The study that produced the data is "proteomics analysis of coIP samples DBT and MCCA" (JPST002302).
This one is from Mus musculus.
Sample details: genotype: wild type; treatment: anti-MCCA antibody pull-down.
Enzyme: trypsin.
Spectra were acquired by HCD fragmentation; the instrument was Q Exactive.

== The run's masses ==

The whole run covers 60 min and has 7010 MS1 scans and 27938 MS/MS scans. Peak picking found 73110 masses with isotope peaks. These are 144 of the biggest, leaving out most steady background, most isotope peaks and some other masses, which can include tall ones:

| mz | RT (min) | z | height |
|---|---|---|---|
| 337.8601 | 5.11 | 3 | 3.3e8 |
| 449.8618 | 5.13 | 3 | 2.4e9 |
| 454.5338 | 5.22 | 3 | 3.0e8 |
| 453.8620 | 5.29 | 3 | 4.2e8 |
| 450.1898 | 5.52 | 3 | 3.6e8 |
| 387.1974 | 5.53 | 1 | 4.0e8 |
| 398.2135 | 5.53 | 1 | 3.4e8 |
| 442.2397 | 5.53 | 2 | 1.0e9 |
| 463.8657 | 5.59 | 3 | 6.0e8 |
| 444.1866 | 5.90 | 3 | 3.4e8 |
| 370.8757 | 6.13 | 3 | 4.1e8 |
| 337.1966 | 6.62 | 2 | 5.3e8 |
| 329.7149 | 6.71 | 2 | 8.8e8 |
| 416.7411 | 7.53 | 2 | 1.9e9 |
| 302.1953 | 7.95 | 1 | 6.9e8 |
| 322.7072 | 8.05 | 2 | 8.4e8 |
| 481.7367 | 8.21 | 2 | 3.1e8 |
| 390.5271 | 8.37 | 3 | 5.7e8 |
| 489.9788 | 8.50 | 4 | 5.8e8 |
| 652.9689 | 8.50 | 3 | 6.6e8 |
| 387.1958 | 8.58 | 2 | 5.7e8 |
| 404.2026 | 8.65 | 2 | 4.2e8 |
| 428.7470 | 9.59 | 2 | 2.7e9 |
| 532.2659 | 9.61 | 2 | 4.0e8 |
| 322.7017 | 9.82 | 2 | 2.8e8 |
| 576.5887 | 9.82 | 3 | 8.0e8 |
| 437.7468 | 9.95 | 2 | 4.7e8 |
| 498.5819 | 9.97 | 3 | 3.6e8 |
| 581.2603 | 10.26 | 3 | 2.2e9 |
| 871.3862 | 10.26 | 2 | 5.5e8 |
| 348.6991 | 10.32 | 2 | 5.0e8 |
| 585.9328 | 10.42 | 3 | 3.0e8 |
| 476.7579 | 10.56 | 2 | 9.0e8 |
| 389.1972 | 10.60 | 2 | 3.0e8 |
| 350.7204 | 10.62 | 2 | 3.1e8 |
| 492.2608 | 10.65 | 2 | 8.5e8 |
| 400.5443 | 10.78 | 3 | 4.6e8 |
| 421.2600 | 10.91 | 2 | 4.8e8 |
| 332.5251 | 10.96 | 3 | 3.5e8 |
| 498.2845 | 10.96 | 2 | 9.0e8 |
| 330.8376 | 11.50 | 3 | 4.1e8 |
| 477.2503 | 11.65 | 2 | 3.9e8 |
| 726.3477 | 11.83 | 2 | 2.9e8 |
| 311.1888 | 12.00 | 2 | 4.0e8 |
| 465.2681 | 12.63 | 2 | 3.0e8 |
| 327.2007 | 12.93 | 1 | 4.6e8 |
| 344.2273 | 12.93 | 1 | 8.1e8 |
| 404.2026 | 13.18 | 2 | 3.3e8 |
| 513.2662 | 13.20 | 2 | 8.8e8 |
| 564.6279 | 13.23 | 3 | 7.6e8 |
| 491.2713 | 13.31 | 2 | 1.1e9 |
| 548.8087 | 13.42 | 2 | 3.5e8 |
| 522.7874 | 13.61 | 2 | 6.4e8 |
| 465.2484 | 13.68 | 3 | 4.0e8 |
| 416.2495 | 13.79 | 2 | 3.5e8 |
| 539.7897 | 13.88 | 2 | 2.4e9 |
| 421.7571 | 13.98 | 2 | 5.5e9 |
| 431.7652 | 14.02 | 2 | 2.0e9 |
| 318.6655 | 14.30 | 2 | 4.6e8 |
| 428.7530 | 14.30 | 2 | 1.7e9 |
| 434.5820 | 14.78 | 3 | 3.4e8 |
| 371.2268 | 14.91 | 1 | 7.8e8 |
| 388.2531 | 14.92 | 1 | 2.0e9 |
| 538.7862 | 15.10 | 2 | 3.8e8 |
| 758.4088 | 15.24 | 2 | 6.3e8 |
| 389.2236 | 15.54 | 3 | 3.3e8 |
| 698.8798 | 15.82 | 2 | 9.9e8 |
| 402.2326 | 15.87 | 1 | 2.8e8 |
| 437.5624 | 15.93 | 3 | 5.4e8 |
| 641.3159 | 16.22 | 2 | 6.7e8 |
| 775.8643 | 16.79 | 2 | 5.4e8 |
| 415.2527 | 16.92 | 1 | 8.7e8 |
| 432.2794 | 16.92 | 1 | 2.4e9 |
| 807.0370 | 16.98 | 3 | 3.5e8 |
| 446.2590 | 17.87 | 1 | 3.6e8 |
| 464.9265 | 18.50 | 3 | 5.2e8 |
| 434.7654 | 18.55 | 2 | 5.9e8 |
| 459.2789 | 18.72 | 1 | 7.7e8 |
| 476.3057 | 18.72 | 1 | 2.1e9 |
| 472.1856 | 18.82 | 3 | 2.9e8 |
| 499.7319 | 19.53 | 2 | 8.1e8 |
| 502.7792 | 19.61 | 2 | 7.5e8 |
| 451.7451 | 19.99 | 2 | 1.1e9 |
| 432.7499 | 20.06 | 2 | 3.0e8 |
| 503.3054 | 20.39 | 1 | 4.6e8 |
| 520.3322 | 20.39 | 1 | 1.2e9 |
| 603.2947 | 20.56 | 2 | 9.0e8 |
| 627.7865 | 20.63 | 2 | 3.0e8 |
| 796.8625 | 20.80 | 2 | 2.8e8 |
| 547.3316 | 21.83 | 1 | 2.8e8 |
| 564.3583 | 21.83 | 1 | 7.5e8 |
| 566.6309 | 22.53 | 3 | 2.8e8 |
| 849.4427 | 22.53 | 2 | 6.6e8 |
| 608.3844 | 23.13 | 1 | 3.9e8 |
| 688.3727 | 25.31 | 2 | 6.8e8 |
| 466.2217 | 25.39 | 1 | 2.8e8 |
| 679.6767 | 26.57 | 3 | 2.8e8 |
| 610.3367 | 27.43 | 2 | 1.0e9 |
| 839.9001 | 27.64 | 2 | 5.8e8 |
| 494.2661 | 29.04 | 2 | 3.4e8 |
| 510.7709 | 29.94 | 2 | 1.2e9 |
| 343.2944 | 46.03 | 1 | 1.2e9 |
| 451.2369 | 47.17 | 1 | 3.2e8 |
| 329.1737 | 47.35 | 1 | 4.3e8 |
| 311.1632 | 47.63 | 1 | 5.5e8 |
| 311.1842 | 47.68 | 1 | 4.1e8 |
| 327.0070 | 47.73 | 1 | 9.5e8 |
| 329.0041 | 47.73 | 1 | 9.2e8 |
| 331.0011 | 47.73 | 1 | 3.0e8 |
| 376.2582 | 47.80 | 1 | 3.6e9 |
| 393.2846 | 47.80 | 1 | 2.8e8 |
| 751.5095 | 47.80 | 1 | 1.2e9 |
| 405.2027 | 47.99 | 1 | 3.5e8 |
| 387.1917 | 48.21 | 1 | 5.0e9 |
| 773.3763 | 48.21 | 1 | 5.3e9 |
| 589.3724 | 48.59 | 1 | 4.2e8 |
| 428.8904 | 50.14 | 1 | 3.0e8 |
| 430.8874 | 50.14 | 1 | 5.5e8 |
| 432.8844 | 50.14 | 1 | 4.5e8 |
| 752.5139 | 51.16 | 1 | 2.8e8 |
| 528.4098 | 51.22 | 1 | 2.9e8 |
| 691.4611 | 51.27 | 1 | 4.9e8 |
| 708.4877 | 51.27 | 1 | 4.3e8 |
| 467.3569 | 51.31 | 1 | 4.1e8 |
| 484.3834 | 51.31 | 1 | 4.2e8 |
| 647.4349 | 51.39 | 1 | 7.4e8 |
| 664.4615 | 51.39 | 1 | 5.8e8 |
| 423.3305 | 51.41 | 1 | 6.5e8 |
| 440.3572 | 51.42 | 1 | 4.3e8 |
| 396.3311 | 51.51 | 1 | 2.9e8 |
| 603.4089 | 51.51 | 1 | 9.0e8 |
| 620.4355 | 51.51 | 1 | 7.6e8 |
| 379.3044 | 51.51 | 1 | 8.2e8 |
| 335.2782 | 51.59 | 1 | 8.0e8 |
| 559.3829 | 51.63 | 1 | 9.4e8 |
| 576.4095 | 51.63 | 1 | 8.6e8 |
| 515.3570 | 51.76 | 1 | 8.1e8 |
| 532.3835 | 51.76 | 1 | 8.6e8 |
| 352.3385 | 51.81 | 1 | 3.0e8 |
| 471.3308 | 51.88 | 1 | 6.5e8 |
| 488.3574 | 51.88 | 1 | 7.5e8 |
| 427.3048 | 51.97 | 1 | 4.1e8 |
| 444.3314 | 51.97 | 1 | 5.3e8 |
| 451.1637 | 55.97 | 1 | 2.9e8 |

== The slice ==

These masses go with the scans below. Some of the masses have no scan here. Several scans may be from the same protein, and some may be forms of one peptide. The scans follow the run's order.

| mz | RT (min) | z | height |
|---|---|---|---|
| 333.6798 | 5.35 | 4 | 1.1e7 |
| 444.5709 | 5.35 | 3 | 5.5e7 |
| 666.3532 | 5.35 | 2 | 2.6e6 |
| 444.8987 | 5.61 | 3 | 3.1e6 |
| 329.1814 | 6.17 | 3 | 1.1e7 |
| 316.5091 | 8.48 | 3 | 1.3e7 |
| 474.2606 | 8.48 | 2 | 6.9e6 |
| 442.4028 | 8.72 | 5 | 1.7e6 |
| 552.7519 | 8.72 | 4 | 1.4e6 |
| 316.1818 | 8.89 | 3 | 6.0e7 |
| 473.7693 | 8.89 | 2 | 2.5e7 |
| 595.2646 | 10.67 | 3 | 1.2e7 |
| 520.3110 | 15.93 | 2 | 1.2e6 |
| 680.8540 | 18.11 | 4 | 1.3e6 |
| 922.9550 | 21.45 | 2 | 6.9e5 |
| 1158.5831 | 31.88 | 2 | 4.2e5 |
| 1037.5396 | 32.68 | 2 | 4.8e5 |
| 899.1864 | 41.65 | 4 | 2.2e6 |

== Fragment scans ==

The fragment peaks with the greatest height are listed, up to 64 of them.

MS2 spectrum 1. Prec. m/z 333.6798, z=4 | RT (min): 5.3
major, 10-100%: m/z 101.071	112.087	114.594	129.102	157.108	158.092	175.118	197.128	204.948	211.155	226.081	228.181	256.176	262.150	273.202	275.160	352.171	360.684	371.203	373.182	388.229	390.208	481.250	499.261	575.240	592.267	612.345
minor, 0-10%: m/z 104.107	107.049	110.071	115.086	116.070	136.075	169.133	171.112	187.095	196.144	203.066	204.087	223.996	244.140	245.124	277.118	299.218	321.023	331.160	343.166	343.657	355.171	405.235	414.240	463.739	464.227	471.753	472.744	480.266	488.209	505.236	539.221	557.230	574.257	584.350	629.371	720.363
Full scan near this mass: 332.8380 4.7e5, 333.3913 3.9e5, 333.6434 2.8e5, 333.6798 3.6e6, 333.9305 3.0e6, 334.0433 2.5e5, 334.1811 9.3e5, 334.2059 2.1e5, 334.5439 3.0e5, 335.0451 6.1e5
Candidate peptides:
* RVDQLKSDQSR: 0.99
From: Keratin, type II cytoskeletal 1 (KRT1, P04264, Homo sapiens) (or a close relative), a common contaminant
Peak labels: 101.071 -> Q immonium, 112.087 -> R-NH3 immonium, 157.108 -> y1-H2O, 158.092 -> y1-NH3, 175.118 -> y1, 187.095 -> y3-NH3++, 203.066 -> int SD, 228.181 -> a2, 244.140 -> y2-H2O, 245.124 -> y2-NH3, 256.176 -> b2, 262.150 -> y2, 331.160 -> int KSD, 352.171 -> y6-NH3++, 360.684 -> y6++, 371.203 -> b3, 373.182 -> y3-NH3, 390.208 -> y3, 405.235 -> b7-H2O++, 414.240 -> b7++, 471.753 -> b8++, 472.744 -> y8-NH3++, 481.250 -> y8++, 488.209 -> y4-NH3, 499.261 -> b4, 505.236 -> y4, 574.257 -> y5-H2O, 575.240 -> y5-NH3, 584.350 -> a5, 592.267 -> y5, 612.345 -> b5, 720.363 -> y6

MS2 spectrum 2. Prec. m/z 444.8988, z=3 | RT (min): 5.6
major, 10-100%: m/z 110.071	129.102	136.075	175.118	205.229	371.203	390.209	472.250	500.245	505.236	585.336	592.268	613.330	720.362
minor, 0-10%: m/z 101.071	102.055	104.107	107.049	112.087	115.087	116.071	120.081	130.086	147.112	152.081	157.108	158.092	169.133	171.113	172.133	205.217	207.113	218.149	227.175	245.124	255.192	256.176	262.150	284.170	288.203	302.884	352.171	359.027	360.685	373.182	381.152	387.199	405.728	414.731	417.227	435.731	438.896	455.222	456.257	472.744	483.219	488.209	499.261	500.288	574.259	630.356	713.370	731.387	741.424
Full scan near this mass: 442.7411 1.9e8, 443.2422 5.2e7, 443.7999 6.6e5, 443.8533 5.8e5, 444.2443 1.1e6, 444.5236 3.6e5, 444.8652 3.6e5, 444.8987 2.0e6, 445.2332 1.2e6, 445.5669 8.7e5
Relative to scan 1, this peptide measures about 0.98 Da heavier. The peaks in common include scan 1's b3, y1, y2, y3, y4, y5, y6 and y6++. Moved by the same mass, divided by the ion's charge: scan 1's b4 to 500.245, b5 to 613.330, b7++ to 414.731, b8++ to 472.250.
Candidate peptides:
* RVDQ[Deamidated]LKSDQSR: 0.99
From: Keratin, type II cytoskeletal 1 (KRT1, P04264, Homo sapiens) (or a close relative), a common contaminant
Peak labels: 101.071 -> Q immonium, 112.087 -> R-NH3 immonium, 120.081 -> b2-NH3++, 157.108 -> y1-H2O, 158.092 -> y1-NH3, 175.118 -> y1, 245.124 -> y2-NH3, 256.176 -> b2, 262.150 -> y2, 352.171 -> y6-NH3++, 360.685 -> y6++, 371.203 -> b3, 373.182 -> y3-NH3, 390.209 -> y3, 405.728 -> b7-H2O++, 414.731 -> b7++, 417.227 -> y7++, 438.896 -> parent-H2O+++, 472.250 -> b8++, 472.744 -> y8-H2O++, 483.219 -> b4-NH3, 488.209 -> y4-NH3, 500.245 -> b4, 505.236 -> y4, 574.259 -> y5-H2O, 585.336 -> a5, 592.268 -> y5, 613.330 -> b5, 720.362 -> y6, 741.424 -> b6

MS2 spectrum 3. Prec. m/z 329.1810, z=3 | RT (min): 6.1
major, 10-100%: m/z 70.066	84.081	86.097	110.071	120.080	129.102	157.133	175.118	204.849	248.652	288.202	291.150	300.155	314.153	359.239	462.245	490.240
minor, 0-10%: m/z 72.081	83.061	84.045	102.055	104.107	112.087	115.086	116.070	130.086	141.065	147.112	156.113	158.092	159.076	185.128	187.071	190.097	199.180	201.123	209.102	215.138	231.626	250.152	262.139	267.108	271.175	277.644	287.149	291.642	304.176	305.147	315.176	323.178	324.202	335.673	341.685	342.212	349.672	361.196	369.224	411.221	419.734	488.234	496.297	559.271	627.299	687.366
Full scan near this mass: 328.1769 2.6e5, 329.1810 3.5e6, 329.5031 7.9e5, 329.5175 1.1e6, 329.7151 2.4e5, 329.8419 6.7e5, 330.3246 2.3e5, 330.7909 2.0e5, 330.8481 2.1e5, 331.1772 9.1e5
Candidate peptides:
* FRGEHALR: 0.99
From: NADH dehydrogenase [ubiquinone] iron-sulfur protein 8, mitochondrial (Ndufs8, Q8K3J1)
Peak labels: 84.045 -> E-H2O immonium, 86.097 -> L/I immonium, 102.055 -> E immonium, 110.071 -> H immonium, 112.087 -> R-NH3 immonium, 120.080 -> F immonium, 157.133 -> int AL-CO, 158.092 -> y1-NH3, 175.118 -> y1, 185.128 -> int AL, 209.102 -> int HA, 248.652 -> y4++, 267.108 -> int EH, 271.175 -> y2-NH3, 287.149 -> b2-NH3, 288.202 -> y2, 304.176 -> b2, 305.147 -> b5-H2O++, 314.153 -> b5++, 323.178 -> parent-H2O+++, 341.685 -> y6++, 342.212 -> y3-NH3, 349.672 -> b6++, 359.239 -> y3, 361.196 -> b3, 411.221 -> y7-NH3++, 419.734 -> y7++, 462.245 -> a4, 490.240 -> b4, 496.297 -> y4, 627.299 -> b5
Further peaks fit a co-eluting peptide: ADIKAPEDK (3+), giving 147.112 -> y1, 187.071 -> b2, 262.139 -> y2, 300.155 -> b3, 488.234 -> y4, 559.271 -> y5, 687.366 -> y6

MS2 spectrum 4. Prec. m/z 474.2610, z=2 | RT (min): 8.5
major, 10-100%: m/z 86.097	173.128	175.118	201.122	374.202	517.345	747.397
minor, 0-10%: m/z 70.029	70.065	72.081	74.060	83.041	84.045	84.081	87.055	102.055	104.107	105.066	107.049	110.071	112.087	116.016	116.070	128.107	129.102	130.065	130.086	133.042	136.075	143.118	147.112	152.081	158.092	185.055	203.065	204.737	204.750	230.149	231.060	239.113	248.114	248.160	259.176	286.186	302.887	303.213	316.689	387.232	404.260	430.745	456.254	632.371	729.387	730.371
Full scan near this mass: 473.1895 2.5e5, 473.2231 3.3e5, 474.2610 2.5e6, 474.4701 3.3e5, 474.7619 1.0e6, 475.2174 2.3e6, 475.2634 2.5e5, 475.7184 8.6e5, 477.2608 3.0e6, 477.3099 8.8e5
Candidate peptides:
* SLN[Deamidated]DITKR: 0.99
From: ATP synthase peripheral stalk subunit OSCP, mitochondrial (Atp5po, Q9DB20)
Peak labels: 74.060 -> T immonium, 84.081 -> K-NH3 immonium, 86.097 -> L/I immonium, 112.087 -> R-NH3 immonium, 158.092 -> y1-NH3, 173.128 -> a2, 175.118 -> y1, 201.122 -> b2, 203.065 -> int N[Deamidated]D-CO, 230.149 -> int TK, 231.060 -> int N[Deamidated]D, 259.176 -> y4++, 286.186 -> y2-NH3, 303.213 -> y2, 316.689 -> y5++, 374.202 -> y6++, 387.232 -> y3-NH3, 404.260 -> y3, 430.745 -> y7++, 517.345 -> y4, 632.371 -> y5, 729.387 -> y6-H2O, 730.371 -> y6-NH3, 747.397 -> y6

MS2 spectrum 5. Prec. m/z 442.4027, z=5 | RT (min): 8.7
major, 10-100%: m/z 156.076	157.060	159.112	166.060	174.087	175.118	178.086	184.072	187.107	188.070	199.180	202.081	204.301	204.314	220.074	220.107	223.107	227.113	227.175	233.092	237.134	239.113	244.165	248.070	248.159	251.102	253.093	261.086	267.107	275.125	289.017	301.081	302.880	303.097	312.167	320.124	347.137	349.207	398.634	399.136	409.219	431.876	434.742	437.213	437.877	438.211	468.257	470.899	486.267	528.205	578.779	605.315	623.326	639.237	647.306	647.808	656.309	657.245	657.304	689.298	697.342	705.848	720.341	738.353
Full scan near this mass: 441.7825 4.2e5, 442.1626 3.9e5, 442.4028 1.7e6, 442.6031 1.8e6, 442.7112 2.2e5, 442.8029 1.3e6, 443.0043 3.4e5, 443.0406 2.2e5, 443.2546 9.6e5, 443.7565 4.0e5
Candidate peptides:
* NSYSC[Carbamidomethyl]SVVHEGLHN[Deamidated]HHTTK: 0.99
From: Immunoglobulin heavy constant gamma 2A (Ighg2a, P01865) (or a close relative)
Peak labels: 174.087 -> a2, 184.072 -> b2-H2O, 202.081 -> b2, 248.159 -> y2, 312.167 -> y5++, 347.137 -> b3-H2O, 349.207 -> y3, 437.213 -> int HEGL, 437.877 -> y11+++, 438.211 -> y7++, 468.257 -> y4-H2O, 470.899 -> y12+++, 486.267 -> y4, 578.779 -> y10-H2O++, 605.315 -> y5-H2O, 623.326 -> y5, 647.306 -> y11-H2O++, 647.808 -> y11-NH3++, 656.309 -> y11++, 697.342 -> y12-NH3++, 705.848 -> y12++, 720.341 -> y6-H2O, 738.353 -> y6

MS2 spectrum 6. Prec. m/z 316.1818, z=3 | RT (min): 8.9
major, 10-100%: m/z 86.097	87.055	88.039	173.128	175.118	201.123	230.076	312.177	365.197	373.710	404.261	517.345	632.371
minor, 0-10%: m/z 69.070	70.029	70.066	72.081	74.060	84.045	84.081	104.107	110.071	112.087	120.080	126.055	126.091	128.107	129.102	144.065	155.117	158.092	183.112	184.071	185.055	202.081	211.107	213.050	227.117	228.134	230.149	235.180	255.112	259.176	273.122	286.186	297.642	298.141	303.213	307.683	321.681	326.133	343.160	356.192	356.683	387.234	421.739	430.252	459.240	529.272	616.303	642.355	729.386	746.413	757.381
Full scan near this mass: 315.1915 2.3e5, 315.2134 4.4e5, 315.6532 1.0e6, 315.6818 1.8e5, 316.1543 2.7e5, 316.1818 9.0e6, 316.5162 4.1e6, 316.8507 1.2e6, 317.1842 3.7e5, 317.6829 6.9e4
Against scan 4, this peptide measures about 0.98 Da lighter. Recurring here: that scan's b2, y1, y2, y3, y4, y4++ and y5. Moved by the same mass, divided by the ion's charge: scan 4's y6 to 746.413, y6++ to 373.710, y7++ to 430.252.
Candidate peptides:
* SLNDITKR: 0.99
From: ATP synthase peripheral stalk subunit OSCP, mitochondrial (Atp5po, Q9DB20)
Peak labels: 74.060 -> T immonium, 84.081 -> K-NH3 immonium, 86.097 -> L/I immonium, 87.055 -> N immonium, 88.039 -> D immonium, 112.087 -> R-NH3 immonium, 158.092 -> y1-NH3, 173.128 -> a2, 175.118 -> y1, 183.112 -> b2-H2O, 201.123 -> b2, 202.081 -> int ND-CO, 228.134 -> int LN, 230.076 -> int ND, 230.149 -> int TK, 259.176 -> y4++, 286.186 -> y2-NH3, 298.141 -> b3-NH3, 303.213 -> y2, 307.683 -> y5-H2O++, 343.160 -> int LND, 365.197 -> y6-NH3++, 373.710 -> y6++, 387.234 -> y3-NH3, 404.261 -> y3, 421.739 -> y7-NH3++, 430.252 -> y7++, 517.345 -> y4, 632.371 -> y5, 729.386 -> y6-NH3, 746.413 -> y6

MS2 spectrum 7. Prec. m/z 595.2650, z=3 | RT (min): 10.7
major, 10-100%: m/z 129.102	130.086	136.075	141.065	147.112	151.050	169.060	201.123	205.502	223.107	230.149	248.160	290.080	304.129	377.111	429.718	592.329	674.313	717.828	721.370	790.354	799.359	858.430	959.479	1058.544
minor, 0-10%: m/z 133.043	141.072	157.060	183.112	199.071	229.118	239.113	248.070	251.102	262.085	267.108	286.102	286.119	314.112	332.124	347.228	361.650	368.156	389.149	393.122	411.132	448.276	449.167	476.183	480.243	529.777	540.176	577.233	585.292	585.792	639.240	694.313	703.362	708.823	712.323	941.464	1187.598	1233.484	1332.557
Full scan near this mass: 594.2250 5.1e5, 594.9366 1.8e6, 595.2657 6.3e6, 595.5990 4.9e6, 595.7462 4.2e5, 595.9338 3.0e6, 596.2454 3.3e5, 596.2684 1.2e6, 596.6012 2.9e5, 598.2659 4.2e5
Candidate peptides:
* SC[Carbamidomethyl]TFDDVTSVNTYFK: 0.80
From: Synaptic vesicle glycoprotein 2C (Sv2c, Q69ZS6), if the peptide is right
Peak labels: 129.102 -> y1-H2O, 130.086 -> y1-NH3, 133.043 -> C(cam) immonium, 136.075 -> Y immonium, 147.112 -> y1, 248.070 -> b2, 429.718 -> y7++, 480.243 -> y8++, 529.777 -> y9++, 858.430 -> y7, 941.464 -> y8-H2O, 959.479 -> y8, 1058.544 -> y9

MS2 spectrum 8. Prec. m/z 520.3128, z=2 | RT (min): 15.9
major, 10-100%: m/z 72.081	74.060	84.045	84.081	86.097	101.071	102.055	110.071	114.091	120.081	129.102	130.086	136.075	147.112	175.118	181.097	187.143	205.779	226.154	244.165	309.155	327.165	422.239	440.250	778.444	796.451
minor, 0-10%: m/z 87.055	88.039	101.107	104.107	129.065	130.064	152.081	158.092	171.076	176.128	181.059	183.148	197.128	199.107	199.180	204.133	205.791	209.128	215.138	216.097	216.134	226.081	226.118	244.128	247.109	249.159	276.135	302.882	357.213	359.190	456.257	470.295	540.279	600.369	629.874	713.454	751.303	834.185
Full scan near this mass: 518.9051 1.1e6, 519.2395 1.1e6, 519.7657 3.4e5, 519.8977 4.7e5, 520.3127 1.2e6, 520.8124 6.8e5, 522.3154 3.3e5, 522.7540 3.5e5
Candidate peptides:
* [Acetyl]-VGQLLKDPK: 0.85
From: ATP synthase peripheral stalk subunit OSCP, mitochondrial (Atp5po, Q9DB20)
Peak labels: 72.081 -> V immonium, 84.045 -> Q-NH3 immonium, 84.081 -> K-NH3 immonium, 86.097 -> L/I immonium, 88.039 -> D immonium, 101.071 -> Q immonium, 101.107 -> K immonium, 114.091 -> a1, 129.102 -> y1-H2O, 130.086 -> y1-NH3, 147.112 -> y1, 181.097 -> b2-H2O, 199.107 -> b2, 216.134 -> int KD-CO, 226.154 -> y2-H2O, 244.128 -> int KD, 244.165 -> y2, 309.155 -> b3-H2O, 327.165 -> b3, 357.213 -> int LKD, 359.190 -> y3, 422.239 -> b4-H2O, 440.250 -> b4, 470.295 -> int LLKD, 600.369 -> y5, 713.454 -> y6, 778.444 -> b7-H2O, 796.451 -> b7

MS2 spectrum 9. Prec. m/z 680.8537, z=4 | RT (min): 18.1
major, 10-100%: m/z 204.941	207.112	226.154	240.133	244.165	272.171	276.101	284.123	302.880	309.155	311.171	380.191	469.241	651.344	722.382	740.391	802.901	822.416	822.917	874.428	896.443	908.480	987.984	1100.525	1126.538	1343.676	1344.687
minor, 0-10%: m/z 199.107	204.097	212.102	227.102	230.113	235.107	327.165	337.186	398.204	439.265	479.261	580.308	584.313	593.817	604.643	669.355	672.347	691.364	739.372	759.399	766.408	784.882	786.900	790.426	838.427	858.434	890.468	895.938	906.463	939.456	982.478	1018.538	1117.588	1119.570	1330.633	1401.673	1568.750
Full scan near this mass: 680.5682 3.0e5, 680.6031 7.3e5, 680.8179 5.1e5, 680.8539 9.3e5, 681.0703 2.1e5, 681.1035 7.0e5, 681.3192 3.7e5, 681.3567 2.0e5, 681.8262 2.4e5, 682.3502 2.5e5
Candidate peptides:
* ETAKPAAAPAPAASAAPEPLKDSAFDPK with an M+1 precursor: 0.90
From: Myosin, light polypeptide 4 (Myl4, D6RFU4)
Peak labels: 212.102 -> int AAS-H2O, 226.154 -> y2-H2O, 230.113 -> int AAS, 240.133 -> int PAA, 244.165 -> y2, 284.123 -> b3-H2O, 311.171 -> int PAAA, 327.165 -> int PAAS, 337.186 -> int APAP, 398.204 -> int PAASA, 469.241 -> int PAASAA, 479.261 -> int PAAAPA, 580.308 -> b6-H2O, 604.643 -> y18+++, 651.344 -> b7-H2O, 669.355 -> b7, 672.347 -> y12++, 722.382 -> b8-H2O, 740.391 -> b8, 786.900 -> y15++, 822.416 -> y16++, 822.917 -> y16++ M+1, 858.434 -> b27+++, 890.468 -> b10-H2O, 906.463 -> y18++, 908.480 -> b10, 1117.588 -> y10, 1343.676 -> y12, 1344.687 -> y12 M+1

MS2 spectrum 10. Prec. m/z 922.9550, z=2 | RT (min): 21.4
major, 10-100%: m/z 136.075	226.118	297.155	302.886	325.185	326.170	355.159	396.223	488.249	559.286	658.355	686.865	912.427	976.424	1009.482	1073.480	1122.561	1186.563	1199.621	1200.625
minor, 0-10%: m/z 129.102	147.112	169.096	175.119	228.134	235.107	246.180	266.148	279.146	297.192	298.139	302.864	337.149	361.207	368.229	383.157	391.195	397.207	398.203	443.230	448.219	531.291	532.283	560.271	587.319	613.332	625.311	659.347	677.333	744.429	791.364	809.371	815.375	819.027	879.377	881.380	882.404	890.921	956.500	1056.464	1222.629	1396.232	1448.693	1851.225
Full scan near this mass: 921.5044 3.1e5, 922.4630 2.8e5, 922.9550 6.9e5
Candidate peptides:
* APQVYVLPPPEEEM[Oxidation]TK with an M+1 precursor: 0.90
From: Immunoglobulin heavy constant gamma 2A (Ighg2a, P01865) (or a close relative)
Peak labels: 129.102 -> y1-H2O, 136.075 -> Y immonium, 147.112 -> y1, 169.096 -> b2, 279.146 -> b3-H2O, 297.155 -> b3, 325.185 -> int PQV, 368.229 -> a4, 391.195 -> int QVY, 396.223 -> b4, 488.249 -> int PQVY, 531.291 -> a5, 559.286 -> b5, 587.319 -> int PQVYV, 658.355 -> b6, 815.375 -> y7-CH4SO, 879.377 -> y7, 912.427 -> y8-CH4SO, 976.424 -> y8, 1009.482 -> y9-CH4SO, 1073.480 -> y9, 1122.561 -> y10-CH4SO, 1186.563 -> y10, 1448.693 -> y12

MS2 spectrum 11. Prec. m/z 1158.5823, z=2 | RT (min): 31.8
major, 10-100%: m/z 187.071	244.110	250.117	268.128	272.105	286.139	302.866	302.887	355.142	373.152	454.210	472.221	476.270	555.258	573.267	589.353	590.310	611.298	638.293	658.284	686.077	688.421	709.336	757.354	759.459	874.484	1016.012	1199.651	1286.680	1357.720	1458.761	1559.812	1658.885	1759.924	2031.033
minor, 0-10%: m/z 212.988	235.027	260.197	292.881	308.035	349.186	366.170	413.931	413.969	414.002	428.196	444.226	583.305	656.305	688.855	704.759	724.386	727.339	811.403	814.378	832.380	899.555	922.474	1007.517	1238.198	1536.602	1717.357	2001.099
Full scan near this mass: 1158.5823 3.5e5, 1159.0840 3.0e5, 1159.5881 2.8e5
Candidate peptides:
* GEVPC[Propionamide]TVTTASPLDDAVLSELK: 0.75
From: ATP synthase peripheral stalk subunit OSCP, mitochondrial (Atp5po, Q9DB20), if the peptide is right
Peak labels: 187.071 -> b2, 244.110 -> int PC[Propionamide]-CO, 260.197 -> y2, 268.128 -> b3-H2O, 272.105 -> int PC[Propionamide], 286.139 -> b3, 355.142 -> int PC[Propionamide]T-H2O, 373.152 -> int PC[Propionamide]T, 472.221 -> int VPC[Propionamide]T, 476.270 -> y4, 573.267 -> int PC[Propionamide]TVT, 589.353 -> y5, 611.298 -> int PLDDAV, 658.284 -> b6, 688.421 -> y6, 757.354 -> b7, 759.459 -> y7, 874.484 -> y8, 1016.012 -> y19++, 1199.651 -> y11, 1286.680 -> y12, 1357.720 -> y13, 1458.761 -> y14, 1559.812 -> y15, 1658.885 -> y16, 1759.924 -> y17, 2031.033 -> y19

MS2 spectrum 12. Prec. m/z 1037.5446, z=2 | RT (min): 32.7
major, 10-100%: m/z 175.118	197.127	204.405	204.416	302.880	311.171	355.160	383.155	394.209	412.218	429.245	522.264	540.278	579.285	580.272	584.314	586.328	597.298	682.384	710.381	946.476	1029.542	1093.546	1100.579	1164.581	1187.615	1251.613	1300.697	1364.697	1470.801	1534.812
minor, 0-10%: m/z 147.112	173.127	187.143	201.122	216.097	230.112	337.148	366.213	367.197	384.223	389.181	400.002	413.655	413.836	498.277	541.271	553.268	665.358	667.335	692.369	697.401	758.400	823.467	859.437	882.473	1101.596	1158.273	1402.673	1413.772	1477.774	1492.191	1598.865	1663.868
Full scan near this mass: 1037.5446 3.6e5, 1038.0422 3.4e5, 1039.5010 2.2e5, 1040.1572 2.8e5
Candidate peptides:
* [Delta:H(2)C(2)]-LGNTQGIISAFSTIM[Oxidation]SVHR: 0.80
From: ATP synthase peripheral stalk subunit OSCP, mitochondrial (Atp5po, Q9DB20), if the peptide is right
Peak labels: 173.127 -> int IS-CO, 175.118 -> y1, 197.127 -> b2, 201.122 -> int IS, 216.097 -> int NT, 230.112 -> int TQ, 311.171 -> b3, 384.223 -> a4, 394.209 -> b4-H2O, 412.218 -> b4, 498.277 -> y4, 522.264 -> b5-H2O, 540.278 -> b5, 579.285 -> b6-H2O, 580.272 -> b6-NH3, 597.298 -> b6, 682.384 -> a7, 692.369 -> b7-H2O, 710.381 -> b7, 758.400 -> y6, 823.467 -> b8, 859.437 -> y7, 882.473 -> y8-CH4SO, 946.476 -> y8, 1029.542 -> y9-CH4SO, 1093.546 -> y9, 1100.579 -> y10-CH4SO, 1164.581 -> y10, 1187.615 -> y11-CH4SO, 1251.613 -> y11, 1300.697 -> y12-CH4SO, 1364.697 -> y12, 1470.801 -> y14-CH4SO, 1477.774 -> y13, 1534.812 -> y14, 1598.865 -> y15-CH4SO

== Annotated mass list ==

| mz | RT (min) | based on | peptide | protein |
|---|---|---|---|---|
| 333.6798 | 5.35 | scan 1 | RVDQLKSDQSR | KRT1 of Homo sapiens (or a close relative), a contaminant |
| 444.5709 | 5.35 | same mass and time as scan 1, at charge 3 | RVDQLKSDQSR | KRT1 of Homo sapiens (or a close relative), a contaminant |
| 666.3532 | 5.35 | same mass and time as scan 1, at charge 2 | RVDQLKSDQSR | KRT1 of Homo sapiens (or a close relative), a contaminant |
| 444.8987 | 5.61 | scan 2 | RVDQ[Deamidated]LKSDQSR | KRT1 of Homo sapiens (or a close relative), a contaminant |
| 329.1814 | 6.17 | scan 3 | FRGEHALR | Ndufs8 |
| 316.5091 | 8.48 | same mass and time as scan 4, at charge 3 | SLN[Deamidated]DITKR | Atp5po |
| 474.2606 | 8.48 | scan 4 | SLN[Deamidated]DITKR | Atp5po |
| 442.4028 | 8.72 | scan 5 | NSYSC[Carbamidomethyl]SVVHEGLHN[Deamidated]HHTTK | Ighg2a (or a close relative) |
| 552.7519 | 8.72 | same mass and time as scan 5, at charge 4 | NSYSC[Carbamidomethyl]SVVHEGLHN[Deamidated]HHTTK | Ighg2a (or a close relative) |
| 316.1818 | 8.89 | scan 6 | SLNDITKR | Atp5po |
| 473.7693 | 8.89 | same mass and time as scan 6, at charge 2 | SLNDITKR | Atp5po |
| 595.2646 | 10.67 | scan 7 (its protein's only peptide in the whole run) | SC[Carbamidomethyl]TFDDVTSVNTYFK (uncertain) | Sv2c, if the peptide is right (rests on one peptide) |
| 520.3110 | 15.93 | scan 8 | [Acetyl]-VGQLLKDPK | Atp5po |
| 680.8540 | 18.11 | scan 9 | ETAKPAAAPAPAASAAPEPLKDSAFDPK with an M+1 precursor | Myl4 |
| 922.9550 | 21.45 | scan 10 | APQVYVLPPPEEEM[Oxidation]TK with an M+1 precursor | Ighg2a (or a close relative) |
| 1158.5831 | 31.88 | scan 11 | GEVPC[Propionamide]TVTTASPLDDAVLSELK (uncertain) | Atp5po, if the peptide is right |
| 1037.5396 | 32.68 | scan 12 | [Delta:H(2)C(2)]-LGNTQGIISAFSTIM[Oxidation]SVHR (uncertain) | Atp5po, if the peptide is right |
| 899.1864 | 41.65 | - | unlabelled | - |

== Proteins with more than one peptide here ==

- Scans 4, 6 and 8: 2 peptides of ATP synthase peripheral stalk subunit OSCP, mitochondrial (Atp5po, Q9DB20). These scans cover residues 65-73 and 91-98 of its 213 residues. Scans 11 and 12 may belong here too.
- Scans 5 and 10: 2 peptides of Immunoglobulin heavy constant gamma 2A (Ighg2a, P01865). These scans cover residues 227-242 and 303-321 of its 398 residues. Each could also come from a close relative.